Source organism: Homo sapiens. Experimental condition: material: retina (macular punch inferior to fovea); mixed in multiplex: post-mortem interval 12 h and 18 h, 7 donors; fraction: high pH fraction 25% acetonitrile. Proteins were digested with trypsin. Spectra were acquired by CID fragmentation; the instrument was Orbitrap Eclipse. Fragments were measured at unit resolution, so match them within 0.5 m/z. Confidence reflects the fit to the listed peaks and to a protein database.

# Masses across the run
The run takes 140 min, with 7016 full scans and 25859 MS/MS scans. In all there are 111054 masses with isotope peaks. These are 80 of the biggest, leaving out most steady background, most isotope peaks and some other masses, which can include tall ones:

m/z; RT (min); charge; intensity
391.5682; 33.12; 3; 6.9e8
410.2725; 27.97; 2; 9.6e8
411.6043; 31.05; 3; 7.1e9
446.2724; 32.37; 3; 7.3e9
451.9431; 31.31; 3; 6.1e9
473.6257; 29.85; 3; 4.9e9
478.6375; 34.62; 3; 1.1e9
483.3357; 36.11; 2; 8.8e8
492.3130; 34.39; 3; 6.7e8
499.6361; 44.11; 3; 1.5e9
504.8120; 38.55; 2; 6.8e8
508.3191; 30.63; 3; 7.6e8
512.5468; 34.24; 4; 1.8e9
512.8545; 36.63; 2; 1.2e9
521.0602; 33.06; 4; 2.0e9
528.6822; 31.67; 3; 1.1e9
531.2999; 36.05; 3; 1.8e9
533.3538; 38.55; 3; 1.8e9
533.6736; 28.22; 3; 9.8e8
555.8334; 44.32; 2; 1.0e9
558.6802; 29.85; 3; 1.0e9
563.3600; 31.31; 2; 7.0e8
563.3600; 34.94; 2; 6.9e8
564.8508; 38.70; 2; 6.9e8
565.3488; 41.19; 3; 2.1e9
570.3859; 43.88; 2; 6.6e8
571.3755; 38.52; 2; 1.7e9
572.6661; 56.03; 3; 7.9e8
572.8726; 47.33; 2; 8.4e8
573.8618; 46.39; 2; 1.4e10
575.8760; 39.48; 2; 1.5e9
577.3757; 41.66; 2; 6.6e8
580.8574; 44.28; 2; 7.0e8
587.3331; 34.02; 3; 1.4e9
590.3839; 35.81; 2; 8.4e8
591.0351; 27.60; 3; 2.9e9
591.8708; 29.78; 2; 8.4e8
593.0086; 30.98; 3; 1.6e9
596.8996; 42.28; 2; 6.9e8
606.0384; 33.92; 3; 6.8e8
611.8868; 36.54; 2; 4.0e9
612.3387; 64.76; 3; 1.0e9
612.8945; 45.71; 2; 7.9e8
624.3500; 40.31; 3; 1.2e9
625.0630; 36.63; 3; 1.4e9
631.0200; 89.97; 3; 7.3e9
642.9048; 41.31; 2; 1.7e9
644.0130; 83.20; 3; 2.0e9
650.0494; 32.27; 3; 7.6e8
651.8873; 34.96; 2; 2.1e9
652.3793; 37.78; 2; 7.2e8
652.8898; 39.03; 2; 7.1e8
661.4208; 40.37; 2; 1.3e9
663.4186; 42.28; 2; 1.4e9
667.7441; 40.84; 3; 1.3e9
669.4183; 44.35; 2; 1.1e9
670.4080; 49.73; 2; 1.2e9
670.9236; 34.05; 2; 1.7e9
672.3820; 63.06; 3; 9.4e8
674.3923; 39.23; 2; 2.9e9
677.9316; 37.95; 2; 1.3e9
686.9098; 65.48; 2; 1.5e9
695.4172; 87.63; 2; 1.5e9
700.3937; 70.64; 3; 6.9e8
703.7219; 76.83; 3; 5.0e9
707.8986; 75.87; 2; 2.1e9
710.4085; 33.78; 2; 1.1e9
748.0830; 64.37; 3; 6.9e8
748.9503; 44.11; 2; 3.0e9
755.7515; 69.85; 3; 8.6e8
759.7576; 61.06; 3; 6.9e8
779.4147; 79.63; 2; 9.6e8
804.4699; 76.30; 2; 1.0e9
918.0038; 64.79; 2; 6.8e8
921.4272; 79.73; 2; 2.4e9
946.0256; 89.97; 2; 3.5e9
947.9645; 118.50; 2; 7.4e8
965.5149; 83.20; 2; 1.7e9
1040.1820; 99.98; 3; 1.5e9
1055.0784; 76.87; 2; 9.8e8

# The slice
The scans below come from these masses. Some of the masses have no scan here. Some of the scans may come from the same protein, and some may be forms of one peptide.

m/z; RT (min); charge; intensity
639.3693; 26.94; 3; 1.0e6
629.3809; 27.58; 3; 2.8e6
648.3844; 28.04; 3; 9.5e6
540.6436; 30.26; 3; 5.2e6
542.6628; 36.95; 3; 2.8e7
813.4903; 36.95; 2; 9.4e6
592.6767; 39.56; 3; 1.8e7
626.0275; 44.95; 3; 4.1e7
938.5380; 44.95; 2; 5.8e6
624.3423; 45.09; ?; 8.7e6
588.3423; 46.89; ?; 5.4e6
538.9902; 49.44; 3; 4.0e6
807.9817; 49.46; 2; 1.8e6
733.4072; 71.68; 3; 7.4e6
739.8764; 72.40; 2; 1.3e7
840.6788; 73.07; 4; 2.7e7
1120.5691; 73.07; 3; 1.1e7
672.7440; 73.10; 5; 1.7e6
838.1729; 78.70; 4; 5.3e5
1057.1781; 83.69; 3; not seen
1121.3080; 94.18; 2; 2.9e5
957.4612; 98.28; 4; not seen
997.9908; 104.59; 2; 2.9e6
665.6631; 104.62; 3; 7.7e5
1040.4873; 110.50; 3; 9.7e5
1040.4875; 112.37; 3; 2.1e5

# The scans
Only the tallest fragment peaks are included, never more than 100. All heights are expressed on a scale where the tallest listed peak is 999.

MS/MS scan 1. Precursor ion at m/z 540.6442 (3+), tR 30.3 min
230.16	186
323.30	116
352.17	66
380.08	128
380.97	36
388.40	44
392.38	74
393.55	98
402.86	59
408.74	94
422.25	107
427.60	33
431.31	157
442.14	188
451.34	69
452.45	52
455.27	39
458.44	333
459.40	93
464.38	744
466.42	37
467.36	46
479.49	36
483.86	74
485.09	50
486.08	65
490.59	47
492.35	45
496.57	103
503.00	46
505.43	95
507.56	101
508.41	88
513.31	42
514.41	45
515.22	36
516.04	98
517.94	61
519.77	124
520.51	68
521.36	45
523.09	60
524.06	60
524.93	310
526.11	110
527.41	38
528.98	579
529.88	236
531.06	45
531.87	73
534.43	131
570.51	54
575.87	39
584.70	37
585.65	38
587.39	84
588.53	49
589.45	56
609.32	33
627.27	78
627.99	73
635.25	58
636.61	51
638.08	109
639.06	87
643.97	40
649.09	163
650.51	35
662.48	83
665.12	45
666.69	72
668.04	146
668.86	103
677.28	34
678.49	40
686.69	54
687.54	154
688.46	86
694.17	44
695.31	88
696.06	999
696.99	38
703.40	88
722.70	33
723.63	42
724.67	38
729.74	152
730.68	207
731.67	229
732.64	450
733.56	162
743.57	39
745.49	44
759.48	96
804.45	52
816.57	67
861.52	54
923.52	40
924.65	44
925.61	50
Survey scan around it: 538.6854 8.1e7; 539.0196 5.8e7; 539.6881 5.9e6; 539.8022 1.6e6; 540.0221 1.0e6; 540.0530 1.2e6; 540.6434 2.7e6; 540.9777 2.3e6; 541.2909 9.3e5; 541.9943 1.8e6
Putative peptide: (tmtpro)-HFNTGPK(tmtpro)PN, 0.98
Peak identities:
696.06: b7^2
464.38: b7^3
442.14: b1
230.16: y2
431.31: b5^2
422.25: b5-H2O^2
759.48: y4
408.74: y5^2
703.40: b3
662.48: y3
816.57: y5
589.45: b2
861.52: b5
804.45: b4

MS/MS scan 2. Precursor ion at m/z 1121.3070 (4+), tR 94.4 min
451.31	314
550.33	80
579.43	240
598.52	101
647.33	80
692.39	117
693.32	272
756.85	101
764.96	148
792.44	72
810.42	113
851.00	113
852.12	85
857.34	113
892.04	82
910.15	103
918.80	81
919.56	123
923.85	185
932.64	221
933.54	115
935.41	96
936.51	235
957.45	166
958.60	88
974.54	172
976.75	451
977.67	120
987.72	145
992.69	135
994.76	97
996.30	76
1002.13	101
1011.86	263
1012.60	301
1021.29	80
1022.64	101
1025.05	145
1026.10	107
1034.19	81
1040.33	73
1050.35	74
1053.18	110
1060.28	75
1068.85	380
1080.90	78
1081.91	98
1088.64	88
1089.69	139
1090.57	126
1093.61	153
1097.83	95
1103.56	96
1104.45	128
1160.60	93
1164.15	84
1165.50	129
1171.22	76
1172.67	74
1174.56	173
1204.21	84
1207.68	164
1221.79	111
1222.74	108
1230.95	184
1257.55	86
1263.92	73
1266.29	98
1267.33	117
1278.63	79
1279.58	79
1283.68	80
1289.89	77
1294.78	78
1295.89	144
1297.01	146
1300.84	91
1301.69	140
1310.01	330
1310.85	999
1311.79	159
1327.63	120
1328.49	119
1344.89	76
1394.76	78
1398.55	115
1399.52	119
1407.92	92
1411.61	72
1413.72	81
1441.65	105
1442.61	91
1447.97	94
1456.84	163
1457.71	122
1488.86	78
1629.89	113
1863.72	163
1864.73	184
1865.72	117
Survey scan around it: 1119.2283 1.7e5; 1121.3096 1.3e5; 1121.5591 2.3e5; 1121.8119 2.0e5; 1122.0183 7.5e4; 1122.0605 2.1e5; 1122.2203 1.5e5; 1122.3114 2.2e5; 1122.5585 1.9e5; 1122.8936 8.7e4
Putative peptide: (tmtpro)-EVNYM(ox)C(cam)PLNSDGYPDSLALAN(deam)NSTLTIGTIDEIQK(tmtpro), 0.40; alternatively (tmtpro)-EVNYM(ox)C(cam)PLNSDGYPDSLALANN(deam)STLTIGTIDEIQK(tmtpro), 0.35; alternatively (tmtpro)-EVNYM(ox)C(cam)PLN(deam)SDGYPDSLALANNSTLTIGTIDEIQK(tmtpro), 0.05
Peak identities under the best match:
976.75: y15^2
1068.85: y17^2
1310.01: y22^2
451.31: y1
579.43: y2
936.51: y5
1864.73: b13 iso1
957.45: b5
1207.68: y8
1863.72: b13
1327.63: b8
1328.49: b8 iso1
692.39: y3
810.42: b4
1221.79: b19-H2O^2
1441.65: b9
1266.29: b20^2
1160.60: y19^2
1442.61: b9 iso1
958.60: b5 iso1
1204.21: y20^2
647.33: b3
792.44: b4-H2O

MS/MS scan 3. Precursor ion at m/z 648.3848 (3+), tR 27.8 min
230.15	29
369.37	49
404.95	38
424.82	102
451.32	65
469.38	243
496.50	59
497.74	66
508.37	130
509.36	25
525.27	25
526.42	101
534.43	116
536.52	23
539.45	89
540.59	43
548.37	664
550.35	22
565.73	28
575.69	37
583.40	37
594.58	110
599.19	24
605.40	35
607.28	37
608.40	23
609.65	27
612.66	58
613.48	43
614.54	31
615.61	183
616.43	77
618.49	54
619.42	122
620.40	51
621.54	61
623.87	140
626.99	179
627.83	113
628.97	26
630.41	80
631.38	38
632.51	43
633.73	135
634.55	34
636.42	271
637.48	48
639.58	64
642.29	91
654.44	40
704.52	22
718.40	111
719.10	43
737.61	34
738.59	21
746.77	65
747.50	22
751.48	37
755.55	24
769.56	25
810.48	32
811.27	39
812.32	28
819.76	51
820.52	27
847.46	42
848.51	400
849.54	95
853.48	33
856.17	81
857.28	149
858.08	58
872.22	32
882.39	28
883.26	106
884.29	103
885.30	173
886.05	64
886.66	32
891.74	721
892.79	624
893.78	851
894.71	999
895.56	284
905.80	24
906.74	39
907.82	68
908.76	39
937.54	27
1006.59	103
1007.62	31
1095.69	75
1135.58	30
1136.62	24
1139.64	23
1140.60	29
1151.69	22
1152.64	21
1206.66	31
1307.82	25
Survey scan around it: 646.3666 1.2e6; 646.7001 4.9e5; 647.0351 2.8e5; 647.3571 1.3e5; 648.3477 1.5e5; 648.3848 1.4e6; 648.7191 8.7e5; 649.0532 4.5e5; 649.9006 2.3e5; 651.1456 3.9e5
Putative peptide: (tmtpro)-K(tmtpro)AEGTPN(deam)QGK(tmtpro), 0.99
Peak identities:
548.37: b5^2
848.51: y5
636.42: y3
469.38: b3^2
508.37: y2
619.42: y3-NH3
718.40: b8^2
1006.59: y7
424.82: y5^2
849.54: y5 iso1
539.45: b5-H2O^2
1095.69: b5
451.32: y1
620.40: y3-NH3 iso1
637.48: y3 iso1
654.44: b7^2
751.48: y4
737.61: b1
1206.66: y9
1007.62: y7 iso1
1135.58: y8
937.54: b3
1307.82: b7
509.36: y2 iso1
1136.62: y8 iso1
738.59: b1 iso1

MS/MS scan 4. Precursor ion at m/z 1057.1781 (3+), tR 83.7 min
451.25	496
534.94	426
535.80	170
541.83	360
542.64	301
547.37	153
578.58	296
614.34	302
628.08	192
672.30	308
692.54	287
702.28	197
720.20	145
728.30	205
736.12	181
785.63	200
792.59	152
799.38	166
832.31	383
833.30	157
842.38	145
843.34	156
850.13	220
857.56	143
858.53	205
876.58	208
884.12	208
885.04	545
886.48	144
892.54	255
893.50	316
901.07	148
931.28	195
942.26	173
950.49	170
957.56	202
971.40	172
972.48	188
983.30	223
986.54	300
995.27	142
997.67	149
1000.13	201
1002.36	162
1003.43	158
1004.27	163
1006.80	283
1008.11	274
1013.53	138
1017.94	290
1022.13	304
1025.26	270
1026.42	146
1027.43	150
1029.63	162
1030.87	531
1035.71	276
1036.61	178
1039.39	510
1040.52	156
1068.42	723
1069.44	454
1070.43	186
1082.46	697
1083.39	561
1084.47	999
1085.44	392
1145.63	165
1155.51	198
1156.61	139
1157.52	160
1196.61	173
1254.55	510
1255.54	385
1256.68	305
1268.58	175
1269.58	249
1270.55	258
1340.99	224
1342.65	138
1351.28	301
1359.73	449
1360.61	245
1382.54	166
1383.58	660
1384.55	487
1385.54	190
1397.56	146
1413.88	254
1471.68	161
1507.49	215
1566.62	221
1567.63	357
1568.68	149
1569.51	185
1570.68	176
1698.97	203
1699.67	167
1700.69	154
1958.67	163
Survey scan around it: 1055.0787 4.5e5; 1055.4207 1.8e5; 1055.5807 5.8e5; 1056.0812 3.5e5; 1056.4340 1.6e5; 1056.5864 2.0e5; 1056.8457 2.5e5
Putative peptide: (tmtpro)-GFYPSDISVEWESNGQPEN(deam)NYK(tmtpro), 0.60; alternatively (tmtpro)-GFYPSDISVEWESN(deam)GQPENNYK(tmtpro), 0.20; alternatively (tmtpro)-GFYPSDISVEWESNGQPENN(deam)YK(tmtpro), 0.15
Peak identities under the best match:
1084.47: b7
1254.55: y8
451.25: y1
1069.44: y6
1085.44: b7 iso1
1255.54: y8 iso1
672.30: b3
614.34: y2
1351.28: b21-H2O^2
1270.55: b9
892.54: b13-H2O^2
1269.58: b20-H2O^2
728.30: y3 or y10^2
1000.13: y14^2
972.48: y5
1070.43: y6 iso1
971.40: b6
950.49: y13^2
1157.52: y17^2
843.34: y4

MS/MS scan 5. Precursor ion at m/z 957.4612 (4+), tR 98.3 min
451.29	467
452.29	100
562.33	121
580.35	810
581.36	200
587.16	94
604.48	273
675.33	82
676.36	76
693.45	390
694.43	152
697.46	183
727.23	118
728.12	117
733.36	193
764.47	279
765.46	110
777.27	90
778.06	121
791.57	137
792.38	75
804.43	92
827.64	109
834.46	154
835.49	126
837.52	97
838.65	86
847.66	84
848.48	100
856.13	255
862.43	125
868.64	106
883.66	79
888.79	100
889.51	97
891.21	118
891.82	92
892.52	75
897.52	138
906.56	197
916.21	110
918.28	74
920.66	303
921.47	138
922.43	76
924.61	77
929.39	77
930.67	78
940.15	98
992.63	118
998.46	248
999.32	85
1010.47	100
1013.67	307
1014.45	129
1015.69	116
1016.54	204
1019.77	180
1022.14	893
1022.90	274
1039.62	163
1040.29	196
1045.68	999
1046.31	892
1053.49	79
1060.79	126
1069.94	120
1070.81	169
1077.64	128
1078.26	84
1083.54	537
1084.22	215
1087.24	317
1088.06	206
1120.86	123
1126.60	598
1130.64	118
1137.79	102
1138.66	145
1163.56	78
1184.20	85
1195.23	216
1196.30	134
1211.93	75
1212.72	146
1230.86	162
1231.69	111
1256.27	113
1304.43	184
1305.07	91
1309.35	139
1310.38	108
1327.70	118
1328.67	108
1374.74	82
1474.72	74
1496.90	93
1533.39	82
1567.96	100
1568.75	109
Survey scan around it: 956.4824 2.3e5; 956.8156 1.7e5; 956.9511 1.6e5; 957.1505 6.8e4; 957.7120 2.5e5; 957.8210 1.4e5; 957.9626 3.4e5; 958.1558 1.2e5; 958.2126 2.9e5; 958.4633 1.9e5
Putative peptide: (tmtpro)-AFVHWYVGEGMEEGEFSEAR(cit)EDMAALEK(tmtpro), 0.85
Peak identities:
1045.68: b25^3
1022.14: b24^3
580.35: y2
1126.60: b27^3
1083.54: b26^3
451.29: y1
693.45: y3
1087.24: b16^2
1013.67: b15^2
920.66: b13^2
764.47: y4
604.48: b7^2 or b3-H2O
856.13: b12^2
1195.23: b18^2
581.36: y2 iso1
697.46: b9^2
1230.86: b19^2
694.43: y3 iso1
1309.35: b20^2
791.57: b11^2
562.33: y2-H2O
1130.64: b17^2
765.46: y4 iso1
452.29: y1 iso1
1567.96: b25^2 or y11
1496.90: b23^2

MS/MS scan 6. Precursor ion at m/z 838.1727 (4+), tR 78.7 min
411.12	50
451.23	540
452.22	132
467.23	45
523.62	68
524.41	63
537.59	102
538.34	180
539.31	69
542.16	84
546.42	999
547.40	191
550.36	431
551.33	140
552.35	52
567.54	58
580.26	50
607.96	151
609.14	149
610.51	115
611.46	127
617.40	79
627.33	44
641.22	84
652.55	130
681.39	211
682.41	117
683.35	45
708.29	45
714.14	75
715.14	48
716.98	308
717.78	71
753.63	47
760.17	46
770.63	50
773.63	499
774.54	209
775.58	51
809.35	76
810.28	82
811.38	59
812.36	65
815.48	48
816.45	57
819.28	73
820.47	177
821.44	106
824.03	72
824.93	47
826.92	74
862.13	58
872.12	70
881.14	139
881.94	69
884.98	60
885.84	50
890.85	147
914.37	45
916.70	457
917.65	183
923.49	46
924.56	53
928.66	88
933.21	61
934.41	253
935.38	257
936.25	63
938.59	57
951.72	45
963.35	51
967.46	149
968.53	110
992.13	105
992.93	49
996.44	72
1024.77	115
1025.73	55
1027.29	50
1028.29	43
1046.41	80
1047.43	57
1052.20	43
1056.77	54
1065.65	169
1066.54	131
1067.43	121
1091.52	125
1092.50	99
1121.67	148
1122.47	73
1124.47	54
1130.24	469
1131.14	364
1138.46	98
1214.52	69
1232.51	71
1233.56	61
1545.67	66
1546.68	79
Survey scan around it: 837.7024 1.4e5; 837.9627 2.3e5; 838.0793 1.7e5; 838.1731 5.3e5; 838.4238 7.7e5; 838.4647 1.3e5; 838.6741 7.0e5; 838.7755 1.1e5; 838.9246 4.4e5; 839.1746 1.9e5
Putative peptide: (tmtpro)-AYHEQLSVAEITNAC(triox)FEPANQMVK(tmtpro), 0.85
Peak identities:
546.42: y7^2
451.23: y1
773.63: b11^2
1130.24: b17^2
916.70: b14^2
550.36: y2
716.98: b10^2
681.39: y3
1065.65: b16^2
551.33: y2 iso1
881.14: b13^2
452.22: y1 iso1
652.55: b9^2
1091.52: y7
682.41: y3 iso1
992.13: b15^2
1092.50: y7 iso1
1046.41: b6
1546.68: b11 iso1
809.35: y4
824.03: b12^2
1232.51: b8
1545.67: b11
1233.56: b8 iso1
1047.43: b6 iso1
923.49: y5

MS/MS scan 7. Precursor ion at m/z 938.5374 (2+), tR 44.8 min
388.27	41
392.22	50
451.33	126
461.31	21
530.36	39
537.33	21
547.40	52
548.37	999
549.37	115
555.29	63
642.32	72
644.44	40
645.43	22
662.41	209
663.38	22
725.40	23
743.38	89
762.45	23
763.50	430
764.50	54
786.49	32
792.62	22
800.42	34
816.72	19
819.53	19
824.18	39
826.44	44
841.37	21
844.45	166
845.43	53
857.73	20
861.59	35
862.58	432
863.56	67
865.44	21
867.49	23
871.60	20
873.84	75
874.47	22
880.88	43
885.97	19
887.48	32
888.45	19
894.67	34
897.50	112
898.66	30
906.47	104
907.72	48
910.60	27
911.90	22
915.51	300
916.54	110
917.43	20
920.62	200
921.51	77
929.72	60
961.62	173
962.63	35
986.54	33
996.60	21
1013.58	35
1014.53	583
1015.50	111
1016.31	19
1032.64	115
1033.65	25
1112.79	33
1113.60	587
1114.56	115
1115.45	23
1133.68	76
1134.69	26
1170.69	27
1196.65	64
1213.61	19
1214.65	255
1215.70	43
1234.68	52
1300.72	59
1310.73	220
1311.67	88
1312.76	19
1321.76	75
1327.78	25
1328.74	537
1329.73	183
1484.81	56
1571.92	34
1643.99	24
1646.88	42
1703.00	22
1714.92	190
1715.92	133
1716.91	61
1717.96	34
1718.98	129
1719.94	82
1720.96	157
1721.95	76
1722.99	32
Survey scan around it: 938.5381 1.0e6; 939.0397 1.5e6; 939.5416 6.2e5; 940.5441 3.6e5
Putative peptide: (tmtpro)-SYSTTAVVTNPK(tmtpro), 0.99
Peak identities:
548.37: y2
1113.60: b8
1014.53: b7
1328.74: b10
862.58: y5
763.50: y4
915.51: b6
1214.65: b9
1310.73: b10-H2O
662.41: y3
1329.73: b10 iso1
961.62: y6
844.45: b5
451.33: y1
549.37: y2 iso1
1032.64: y7
1114.56: b8 iso1
897.50: b6-H2O
1015.50: b7 iso1
916.54: b6 iso1
743.38: b4
1133.68: y8
1321.76: y10
642.32: b3
863.56: y5 iso1
1196.65: b9-H2O
555.29: b2
1300.72: a10
1484.81: y11
764.50: y4 iso1
1234.68: y9
392.22: b1
826.44: b5-H2O
1215.70: b9 iso1
644.44: y3-H2O
530.36: y2-H2O
962.63: y6 iso1
986.54: a7
887.48: a6
898.66: b6-H2O iso1
1134.69: y8 iso1
1033.65: y7 iso1
725.40: b4-H2O
663.38: y3 iso1
537.33: b2-H2O
996.60: b7-H2O

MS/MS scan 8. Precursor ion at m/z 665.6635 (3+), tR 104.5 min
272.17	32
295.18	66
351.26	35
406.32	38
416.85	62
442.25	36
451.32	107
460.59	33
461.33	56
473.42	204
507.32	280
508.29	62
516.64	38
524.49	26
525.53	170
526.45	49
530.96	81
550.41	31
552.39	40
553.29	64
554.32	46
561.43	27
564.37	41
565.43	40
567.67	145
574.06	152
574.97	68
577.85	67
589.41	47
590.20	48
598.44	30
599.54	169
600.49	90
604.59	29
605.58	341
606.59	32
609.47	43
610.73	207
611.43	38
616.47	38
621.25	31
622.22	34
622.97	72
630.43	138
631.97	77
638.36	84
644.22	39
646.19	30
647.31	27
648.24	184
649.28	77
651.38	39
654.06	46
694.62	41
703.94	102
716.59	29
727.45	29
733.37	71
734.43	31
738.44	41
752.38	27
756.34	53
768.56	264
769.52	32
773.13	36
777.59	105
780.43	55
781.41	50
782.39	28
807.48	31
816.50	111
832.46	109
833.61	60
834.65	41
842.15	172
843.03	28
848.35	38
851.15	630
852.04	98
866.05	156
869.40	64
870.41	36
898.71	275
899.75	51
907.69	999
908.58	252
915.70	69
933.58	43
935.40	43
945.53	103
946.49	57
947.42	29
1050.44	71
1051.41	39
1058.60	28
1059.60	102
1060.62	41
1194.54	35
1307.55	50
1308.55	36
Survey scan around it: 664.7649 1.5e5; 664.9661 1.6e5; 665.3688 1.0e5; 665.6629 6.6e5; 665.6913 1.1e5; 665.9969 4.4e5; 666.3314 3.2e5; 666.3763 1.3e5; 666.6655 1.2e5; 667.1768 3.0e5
Putative peptide: (tmtpro)-TTPPMLDSDGSFFLY, 0.90
Peak identities:
907.69: b14^2
851.15: b13^2
507.32: b2
898.71: b14-H2O^2
768.56: b12-H2O^2
473.42: b6^2
842.15: b13-H2O^2
832.46: b5
777.59: b12^2
945.53: b6
703.94: b11^2
530.96: b7^2
1050.44: y9
733.37: y6
295.18: y2
508.29: b2 iso1
833.61: b5 iso1
946.49: b6 iso1
589.41: y4
935.40: y8
1051.41: y9 iso1
848.35: y7
406.32: b1
442.25: y3
734.43: y6 iso1

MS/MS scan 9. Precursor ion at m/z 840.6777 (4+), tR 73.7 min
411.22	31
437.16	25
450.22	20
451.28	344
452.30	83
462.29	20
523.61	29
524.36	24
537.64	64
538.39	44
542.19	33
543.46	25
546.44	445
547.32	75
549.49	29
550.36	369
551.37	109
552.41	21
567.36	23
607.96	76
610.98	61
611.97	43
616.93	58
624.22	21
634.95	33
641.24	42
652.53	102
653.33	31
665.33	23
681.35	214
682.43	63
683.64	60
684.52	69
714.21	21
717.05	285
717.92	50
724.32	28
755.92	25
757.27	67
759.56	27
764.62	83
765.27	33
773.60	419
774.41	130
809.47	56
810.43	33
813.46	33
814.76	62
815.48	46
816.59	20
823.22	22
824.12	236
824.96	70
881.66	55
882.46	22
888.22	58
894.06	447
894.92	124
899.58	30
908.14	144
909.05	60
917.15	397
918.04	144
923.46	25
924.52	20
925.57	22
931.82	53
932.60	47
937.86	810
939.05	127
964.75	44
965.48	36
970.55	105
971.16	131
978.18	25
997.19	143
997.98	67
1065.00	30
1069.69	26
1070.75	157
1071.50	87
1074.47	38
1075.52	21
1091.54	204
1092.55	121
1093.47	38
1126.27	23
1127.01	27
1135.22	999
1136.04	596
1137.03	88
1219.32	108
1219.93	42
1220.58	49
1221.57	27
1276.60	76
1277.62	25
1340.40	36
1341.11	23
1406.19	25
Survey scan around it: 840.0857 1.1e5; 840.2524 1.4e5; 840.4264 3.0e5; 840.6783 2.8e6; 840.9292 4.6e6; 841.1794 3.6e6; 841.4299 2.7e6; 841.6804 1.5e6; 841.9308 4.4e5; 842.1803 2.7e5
Against scan 6, the neutral mass is about 10.02 Da heavier. Shared peaks include that scan's b14^2, y1, y2, y3, y4, y5, y7 and y7^2. Shifted by that mass, divided by the ion's charge: that scan's b15^2 to 997.19, b16^2 to 1070.75, b17^2 to 1135.22.
Putative peptide: (tmtpro)-AYHEQLSVAEITN(deam)AC(cam)FEPANQMVK(tmtpro), 0.95
Peak identities:
1135.22: b17^2
546.44: y7^2
773.60: b11^2
917.15: b14^2
550.36: y2
451.28: y1
717.05: b10^2
824.12: b12^2
681.35: y3
1091.54: y7
1070.75: b16^2
908.14: y13^2 or b14-H2O^2
997.19: b15^2
1092.55: y7 iso1
551.37: y2 iso1
1219.32: b19^2
652.53: b9^2
764.62: y10^2 or b11-H2O^2
452.30: y1 iso1
682.43: y3 iso1
809.47: y4
1220.58: y8
810.43: y4 iso1
1221.57: y8 iso1
923.46: y5

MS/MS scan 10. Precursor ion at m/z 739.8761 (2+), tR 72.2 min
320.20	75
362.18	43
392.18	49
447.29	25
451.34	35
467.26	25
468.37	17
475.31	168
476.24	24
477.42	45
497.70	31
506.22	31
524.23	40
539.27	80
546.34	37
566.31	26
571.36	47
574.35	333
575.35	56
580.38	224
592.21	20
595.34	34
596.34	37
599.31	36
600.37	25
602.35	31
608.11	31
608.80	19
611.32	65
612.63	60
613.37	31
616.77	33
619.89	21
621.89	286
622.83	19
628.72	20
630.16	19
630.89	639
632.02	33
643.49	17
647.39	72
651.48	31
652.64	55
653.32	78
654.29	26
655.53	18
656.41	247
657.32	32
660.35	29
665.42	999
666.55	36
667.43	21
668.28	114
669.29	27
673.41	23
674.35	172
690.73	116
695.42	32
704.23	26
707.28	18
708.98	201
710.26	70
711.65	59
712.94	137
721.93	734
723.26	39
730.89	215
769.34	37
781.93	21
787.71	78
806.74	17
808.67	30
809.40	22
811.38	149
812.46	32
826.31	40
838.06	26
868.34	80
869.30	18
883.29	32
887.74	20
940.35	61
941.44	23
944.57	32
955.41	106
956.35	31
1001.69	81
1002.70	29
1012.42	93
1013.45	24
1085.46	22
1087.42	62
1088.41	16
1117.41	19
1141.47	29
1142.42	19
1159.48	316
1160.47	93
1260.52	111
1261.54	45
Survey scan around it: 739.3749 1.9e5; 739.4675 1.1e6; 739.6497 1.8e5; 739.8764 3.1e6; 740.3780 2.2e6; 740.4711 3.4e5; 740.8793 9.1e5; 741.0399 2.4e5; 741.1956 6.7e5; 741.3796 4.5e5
Putative peptide: (tmtpro)-SFGGGTGSGFTSL, 0.99
Peak identities:
1159.48: b10
730.89: precursor-H2O^2
811.38: b6
668.28: y7
1260.52: b11
955.41: b8
1012.42: b9
1160.47: b10 iso1
868.34: b7
539.27: b2
653.32: b4
320.20: y3
710.26: b5
611.32: y6
1087.42: y12
940.35: y11
392.18: b1
1261.54: b11 iso1
524.23: y5
826.31: y9
596.34: b3
769.34: y8
812.46: b6 iso1
883.29: y10
506.22: y5-H2O
956.35: b8 iso1
1141.47: b10-H2O
669.29: y7 iso1
654.29: b4 iso1
467.26: y4
1013.45: b9 iso1
941.44: y11 iso1
1142.42: b10-H2O iso1
869.30: b7 iso1
1088.41: y12 iso1

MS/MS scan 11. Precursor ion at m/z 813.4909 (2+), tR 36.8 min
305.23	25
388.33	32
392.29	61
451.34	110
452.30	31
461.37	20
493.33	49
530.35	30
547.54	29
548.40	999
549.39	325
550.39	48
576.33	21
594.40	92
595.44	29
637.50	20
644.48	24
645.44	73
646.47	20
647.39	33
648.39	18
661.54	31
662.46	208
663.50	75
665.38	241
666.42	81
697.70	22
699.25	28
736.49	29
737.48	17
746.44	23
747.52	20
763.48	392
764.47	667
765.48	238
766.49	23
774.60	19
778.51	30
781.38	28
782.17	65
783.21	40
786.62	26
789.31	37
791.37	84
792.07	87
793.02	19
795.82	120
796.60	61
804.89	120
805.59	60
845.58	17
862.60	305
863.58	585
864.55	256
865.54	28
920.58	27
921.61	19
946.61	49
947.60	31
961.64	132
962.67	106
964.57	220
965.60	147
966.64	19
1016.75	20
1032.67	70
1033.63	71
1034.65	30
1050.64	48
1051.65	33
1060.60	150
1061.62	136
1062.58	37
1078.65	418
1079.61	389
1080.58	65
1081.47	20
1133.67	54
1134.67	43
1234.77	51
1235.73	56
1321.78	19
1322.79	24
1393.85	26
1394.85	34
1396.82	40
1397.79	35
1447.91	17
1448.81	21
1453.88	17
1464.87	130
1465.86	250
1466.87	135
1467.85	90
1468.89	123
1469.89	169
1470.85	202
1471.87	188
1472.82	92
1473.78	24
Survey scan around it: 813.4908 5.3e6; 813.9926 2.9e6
Compared with scan 7, the neutral mass is about 250.09 Da lighter. Shared peaks include that scan's y2, y3, y4, y5, y6, y7, y8 and y9. Moved by the same mass: scan 7's b4 to 493.33 (b2 here), b5 to 594.40 (b3 here), b6 to 665.38 (b4 here), b7 to 764.47 (b5 here), b8 to 863.58 (b6 here).
Putative peptide: (tmtpro)-STTAVVTNPK(tmtpro), 0.99
Peak identities:
548.40: y2
764.47: b5
863.58: b6
1078.65: b8
763.48: y4
549.39: y2 iso1
862.60: y5
864.55: b6 iso1
665.38: b4
765.48: b5 iso1
964.57: b7
662.46: y3
1060.60: b8-H2O
965.60: b7 iso1
961.64: y6
451.34: y1
594.40: b3
666.42: b4 iso1
663.50: y3 iso1
645.44: y3-NH3
1032.67: y7
392.29: b1
1133.67: y8
1234.77: y9
946.61: b7-H2O
493.33: b2
1050.64: a8
1134.67: y8 iso1
647.39: b4-H2O
947.60: b7-H2O iso1
452.30: y1 iso1
530.35: y2-H2O
595.44: b3 iso1
736.49: a5
644.48: y3-H2O
576.33: b3-H2O
646.47: y3-NH3 iso1

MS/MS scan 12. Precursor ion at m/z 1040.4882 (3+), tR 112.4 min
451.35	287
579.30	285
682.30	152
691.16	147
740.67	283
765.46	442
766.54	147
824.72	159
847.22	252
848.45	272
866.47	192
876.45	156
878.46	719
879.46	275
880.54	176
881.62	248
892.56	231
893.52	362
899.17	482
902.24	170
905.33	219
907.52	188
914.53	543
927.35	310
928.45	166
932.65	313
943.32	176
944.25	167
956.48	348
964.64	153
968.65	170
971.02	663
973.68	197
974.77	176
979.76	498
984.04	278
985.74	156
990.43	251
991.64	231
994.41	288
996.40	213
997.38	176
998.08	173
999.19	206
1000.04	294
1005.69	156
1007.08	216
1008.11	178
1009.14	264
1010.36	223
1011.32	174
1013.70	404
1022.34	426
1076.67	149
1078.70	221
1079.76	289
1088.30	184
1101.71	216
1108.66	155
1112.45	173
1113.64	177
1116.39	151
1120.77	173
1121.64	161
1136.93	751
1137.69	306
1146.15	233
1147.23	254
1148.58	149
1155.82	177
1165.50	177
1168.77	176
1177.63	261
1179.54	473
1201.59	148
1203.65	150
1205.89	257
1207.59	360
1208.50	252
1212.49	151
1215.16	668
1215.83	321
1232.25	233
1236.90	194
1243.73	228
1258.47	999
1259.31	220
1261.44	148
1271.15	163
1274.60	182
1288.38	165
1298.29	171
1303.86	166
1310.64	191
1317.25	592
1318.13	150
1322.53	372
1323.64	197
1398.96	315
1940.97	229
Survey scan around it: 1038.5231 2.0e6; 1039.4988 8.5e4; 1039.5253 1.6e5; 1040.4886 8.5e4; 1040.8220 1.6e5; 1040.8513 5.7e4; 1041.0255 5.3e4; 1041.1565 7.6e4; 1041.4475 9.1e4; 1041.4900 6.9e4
Putative peptide: (tmtpro)-M(ox)TEAQEDGQSTSELIGQFGVGFYSAF, 0.90
Peak identities:
1136.93: b18^2
1215.16: b20^2
971.02: b15^2
1317.25: b22^2
914.53: b14^2
1179.54: y11
1398.96: b23^2
994.41: y9
847.22: y8
881.62: b5
1940.97: b15
1243.73: b21^2
1310.64: b9
1274.60: y12-H2O
1165.50: b19^2 or b8-NH3
682.30: b3
691.16: y6

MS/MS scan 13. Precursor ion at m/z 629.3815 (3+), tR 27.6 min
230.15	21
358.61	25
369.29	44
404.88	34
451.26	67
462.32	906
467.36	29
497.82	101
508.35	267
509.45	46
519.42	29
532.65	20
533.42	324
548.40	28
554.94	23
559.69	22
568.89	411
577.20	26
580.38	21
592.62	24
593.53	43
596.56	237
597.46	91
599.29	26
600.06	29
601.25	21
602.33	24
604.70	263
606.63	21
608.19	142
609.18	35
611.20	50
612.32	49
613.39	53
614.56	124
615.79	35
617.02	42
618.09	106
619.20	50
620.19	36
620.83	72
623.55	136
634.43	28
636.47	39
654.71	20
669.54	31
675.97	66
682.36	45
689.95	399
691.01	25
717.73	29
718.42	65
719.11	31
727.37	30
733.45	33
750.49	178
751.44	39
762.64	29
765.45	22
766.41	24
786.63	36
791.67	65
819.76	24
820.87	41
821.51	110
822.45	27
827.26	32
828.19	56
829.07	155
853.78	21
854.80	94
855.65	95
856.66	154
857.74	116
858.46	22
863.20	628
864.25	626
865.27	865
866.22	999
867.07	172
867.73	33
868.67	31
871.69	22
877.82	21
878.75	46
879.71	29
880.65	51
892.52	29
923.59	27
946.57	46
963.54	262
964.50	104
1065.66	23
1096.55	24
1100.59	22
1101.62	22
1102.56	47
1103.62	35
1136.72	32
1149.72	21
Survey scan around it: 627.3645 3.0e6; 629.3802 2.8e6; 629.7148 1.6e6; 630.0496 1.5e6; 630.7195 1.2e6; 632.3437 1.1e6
Putative peptide: (tmtpro)-K(tmtpro)ADAAANQGK(tmtpro), 0.99
Peak identities:
462.32: b3^2
568.89: b6^2
689.95: b8^2
533.42: b5^2
508.35: y2
963.54: y7
750.49: y4
623.55: precursor-H2O^3
821.51: y5
964.50: y7 iso1
497.82: b4^2
451.26: y1
509.45: y2 iso1
636.47: y3
751.44: y4 iso1
1136.72: b6
892.52: y6
923.59: b3
822.45: y5 iso1
1065.66: b5
1149.72: y9

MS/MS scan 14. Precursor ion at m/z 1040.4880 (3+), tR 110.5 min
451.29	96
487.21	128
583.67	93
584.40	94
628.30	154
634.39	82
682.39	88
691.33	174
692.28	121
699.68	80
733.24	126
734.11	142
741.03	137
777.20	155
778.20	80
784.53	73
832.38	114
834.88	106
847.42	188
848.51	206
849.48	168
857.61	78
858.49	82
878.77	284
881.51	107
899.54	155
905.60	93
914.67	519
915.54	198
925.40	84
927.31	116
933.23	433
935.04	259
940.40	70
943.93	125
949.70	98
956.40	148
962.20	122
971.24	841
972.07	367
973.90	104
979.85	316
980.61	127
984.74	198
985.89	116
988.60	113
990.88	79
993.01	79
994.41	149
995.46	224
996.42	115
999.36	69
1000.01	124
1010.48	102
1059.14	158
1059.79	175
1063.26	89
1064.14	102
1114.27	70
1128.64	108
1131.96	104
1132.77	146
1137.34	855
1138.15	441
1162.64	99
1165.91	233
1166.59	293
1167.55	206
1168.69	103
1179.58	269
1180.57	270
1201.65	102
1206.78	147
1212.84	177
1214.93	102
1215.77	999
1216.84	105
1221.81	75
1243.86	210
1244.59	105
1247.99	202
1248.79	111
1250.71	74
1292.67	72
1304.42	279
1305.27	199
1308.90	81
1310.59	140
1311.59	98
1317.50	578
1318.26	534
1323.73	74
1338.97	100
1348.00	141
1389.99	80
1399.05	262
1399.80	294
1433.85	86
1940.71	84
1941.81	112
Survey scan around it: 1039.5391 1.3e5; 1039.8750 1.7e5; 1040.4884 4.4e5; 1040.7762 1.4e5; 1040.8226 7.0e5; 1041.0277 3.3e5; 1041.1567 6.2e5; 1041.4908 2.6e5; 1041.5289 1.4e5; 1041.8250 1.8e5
Same precursor as scan 12, but 2 min earlier. Shared peaks include scan 12's b20^2, b21^2, b22^2, b23^2, y6, y8, y9 and y11.
Putative peptide: (tmtpro)-M(ox)TEAQEDGQSTSELIGQFGVGFYSAF, 0.90
Peak identities:
1137.34: b18^2
971.24: b15^2
1317.50: b22^2
914.67: b14^2
1179.58: y11
1399.05: b23^2
1165.91: b19^2
1243.86: b21^2
847.42: y8
691.33: y6
994.41: y9
1310.59: b9
487.21: y4
1941.81: b15 iso1
881.51: b5
1010.48: b6
1214.93: b20^2
1311.59: b9 iso1
682.39: b3
1940.71: b15
634.39: y5
999.36: b16^2

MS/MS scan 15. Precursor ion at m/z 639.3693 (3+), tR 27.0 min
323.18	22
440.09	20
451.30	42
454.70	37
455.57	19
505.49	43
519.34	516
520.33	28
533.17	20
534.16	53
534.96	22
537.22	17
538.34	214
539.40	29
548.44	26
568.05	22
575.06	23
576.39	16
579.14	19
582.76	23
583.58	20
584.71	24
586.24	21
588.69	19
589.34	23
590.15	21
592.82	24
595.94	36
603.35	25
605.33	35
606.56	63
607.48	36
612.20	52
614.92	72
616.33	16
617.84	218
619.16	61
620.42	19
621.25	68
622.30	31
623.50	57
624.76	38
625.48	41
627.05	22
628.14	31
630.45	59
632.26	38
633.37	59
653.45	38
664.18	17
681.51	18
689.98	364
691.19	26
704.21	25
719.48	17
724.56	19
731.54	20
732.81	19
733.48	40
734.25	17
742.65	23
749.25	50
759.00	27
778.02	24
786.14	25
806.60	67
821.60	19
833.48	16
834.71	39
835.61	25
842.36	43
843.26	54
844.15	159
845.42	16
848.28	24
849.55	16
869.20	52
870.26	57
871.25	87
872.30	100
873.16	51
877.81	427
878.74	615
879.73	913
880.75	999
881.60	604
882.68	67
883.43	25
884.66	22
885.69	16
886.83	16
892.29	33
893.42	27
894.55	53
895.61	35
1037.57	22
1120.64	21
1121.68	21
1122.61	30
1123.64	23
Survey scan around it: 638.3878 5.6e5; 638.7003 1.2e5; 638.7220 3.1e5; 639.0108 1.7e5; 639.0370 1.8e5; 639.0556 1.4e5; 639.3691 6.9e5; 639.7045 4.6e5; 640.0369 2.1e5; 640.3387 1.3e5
Putative peptide: (tmtpro)-GK(tmtpro)NEPEDSK(tmtpro), 0.99
Peak identities:
880.75: a3
879.73: y5
519.34: b4^2 or y8^3
689.98: b7^2
538.34: y2
451.30: y1
653.45: y3
1122.61: y7
539.40: y2 iso1
1123.64: y7 iso1
1037.57: b4

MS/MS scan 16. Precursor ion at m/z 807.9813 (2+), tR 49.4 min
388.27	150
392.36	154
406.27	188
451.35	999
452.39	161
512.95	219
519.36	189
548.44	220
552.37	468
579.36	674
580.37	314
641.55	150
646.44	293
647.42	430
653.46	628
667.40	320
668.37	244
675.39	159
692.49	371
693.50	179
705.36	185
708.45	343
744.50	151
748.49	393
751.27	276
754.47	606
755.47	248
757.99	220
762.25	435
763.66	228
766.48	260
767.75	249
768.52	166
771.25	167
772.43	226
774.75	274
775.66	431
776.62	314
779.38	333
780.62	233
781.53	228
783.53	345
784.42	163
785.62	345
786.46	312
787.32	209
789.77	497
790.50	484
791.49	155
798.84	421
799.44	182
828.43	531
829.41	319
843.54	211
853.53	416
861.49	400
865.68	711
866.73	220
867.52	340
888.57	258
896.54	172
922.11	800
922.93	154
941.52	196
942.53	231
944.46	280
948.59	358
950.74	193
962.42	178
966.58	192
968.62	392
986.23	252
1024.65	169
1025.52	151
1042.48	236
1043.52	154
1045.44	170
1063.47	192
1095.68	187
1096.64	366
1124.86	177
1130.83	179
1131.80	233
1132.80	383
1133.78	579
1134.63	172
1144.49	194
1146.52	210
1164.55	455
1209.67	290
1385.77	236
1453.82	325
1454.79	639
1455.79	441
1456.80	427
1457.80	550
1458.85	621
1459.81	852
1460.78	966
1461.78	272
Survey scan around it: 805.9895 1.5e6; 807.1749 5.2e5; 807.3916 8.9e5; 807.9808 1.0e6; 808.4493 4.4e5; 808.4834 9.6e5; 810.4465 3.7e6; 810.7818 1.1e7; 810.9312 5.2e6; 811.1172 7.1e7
Putative peptide: (tmtpro)-TLQTLSSEK(tmtpro), 0.99
Peak identities:
451.35: y1
754.47: y4
647.42: b3
798.84: precursor-H2O^2
861.49: b5
748.49: b4
968.62: y6
1096.64: y7
948.59: b6
867.52: y5
667.40: y3
1209.67: y8
755.47: y4 iso1
843.54: b5-H2O
519.36: b2
406.27: b1
452.39: y1 iso1

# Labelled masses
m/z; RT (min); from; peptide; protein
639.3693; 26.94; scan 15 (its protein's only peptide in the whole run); (tmtpro)-GK(tmtpro)NEPEDSK(tmtpro); ORC3 (rests on one peptide)
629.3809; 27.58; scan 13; (tmtpro)-K(tmtpro)ADAAANQGK(tmtpro); RRBP1
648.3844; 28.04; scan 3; (tmtpro)-K(tmtpro)AEGTPN(deam)QGK(tmtpro); RRBP1
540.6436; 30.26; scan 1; (tmtpro)-HFNTGPK(tmtpro)PN; DCLK1
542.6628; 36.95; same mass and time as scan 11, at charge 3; (tmtpro)-STTAVVTNPK(tmtpro); TTR
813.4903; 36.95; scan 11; (tmtpro)-STTAVVTNPK(tmtpro); TTR
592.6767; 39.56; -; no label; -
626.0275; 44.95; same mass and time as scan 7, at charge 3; (tmtpro)-SYSTTAVVTNPK(tmtpro); TTR
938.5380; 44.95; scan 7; (tmtpro)-SYSTTAVVTNPK(tmtpro); TTR
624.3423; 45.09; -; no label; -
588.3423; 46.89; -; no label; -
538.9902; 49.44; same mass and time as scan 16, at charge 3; (tmtpro)-TLQTLSSEK(tmtpro); DCLK1
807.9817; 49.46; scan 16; (tmtpro)-TLQTLSSEK(tmtpro); DCLK1
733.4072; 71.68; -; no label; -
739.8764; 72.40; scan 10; (tmtpro)-SFGGGTGSGFTSL; TUBA1A (or a close relative)
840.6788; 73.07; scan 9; (tmtpro)-AYHEQLSVAEITN(deam)AC(cam)FEPANQMVK(tmtpro); TUBA1A (or a close relative)
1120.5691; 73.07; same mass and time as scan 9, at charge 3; (tmtpro)-AYHEQLSVAEITN(deam)AC(cam)FEPANQMVK(tmtpro); TUBA1A (or a close relative)
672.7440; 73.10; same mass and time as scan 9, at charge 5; (tmtpro)-AYHEQLSVAEITN(deam)AC(cam)FEPANQMVK(tmtpro); TUBA1A (or a close relative)
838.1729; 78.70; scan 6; (tmtpro)-AYHEQLSVAEITNAC(triox)FEPANQMVK(tmtpro); TUBA1A (or a close relative)
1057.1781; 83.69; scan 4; (tmtpro)-GFYPSDISVEWESNGQPEN(deam)NYK(tmtpro) (site uncertain); IGHG2
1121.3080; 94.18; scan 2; (tmtpro)-EVNYM(ox)C(cam)PLNSDGYPDSLALAN(deam)NSTLTIGTIDEIQK(tmtpro) (only a guess); DDB1, if the peptide is right
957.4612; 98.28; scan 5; (tmtpro)-AFVHWYVGEGMEEGEFSEAR(cit)EDMAALEK(tmtpro); TUBA1A (or a close relative)
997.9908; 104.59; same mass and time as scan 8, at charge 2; (tmtpro)-TTPPMLDSDGSFFLY; IGHG2 (or a close relative)
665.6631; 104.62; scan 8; (tmtpro)-TTPPMLDSDGSFFLY; IGHG2 (or a close relative)
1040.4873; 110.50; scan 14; (tmtpro)-M(ox)TEAQEDGQSTSELIGQFGVGFYSAF; HSP90B1
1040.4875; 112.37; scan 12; (tmtpro)-M(ox)TEAQEDGQSTSELIGQFGVGFYSAF; HSP90B1

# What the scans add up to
- Scans 1 and 16: 2 peptides of Serine/threonine-protein kinase DCLK1 (DCLK1, O15075). These scans cover residues 46-54 and 668-676 of its 740 residues.
- Scans 3 and 13: 2 peptides of Ribosome-binding protein 1 (RRBP1, Q9P2E9). These scans cover residues 221-230 and 589-598 of its 1410 residues.
- Scans 4 and 8: 2 peptides of Immunoglobulin heavy constant gamma 2 (IGHG2, P01859). These scans cover residues 250-286 of its 395 residues. 1 of the peptides could also come from a close relative.
- Scans 5, 6, 9 and 10: 3 peptides of Tubulin alpha-1A chain (TUBA1A, Q71U36). These scans cover residues 140-152, 281-304 and 403-430 of its 451 residues. Each could also come from a close relative.
- Scans 7 and 11: 2 peptides of Transthyretin (TTR, P02766). These scans cover residues 135-146 of its 147 residues.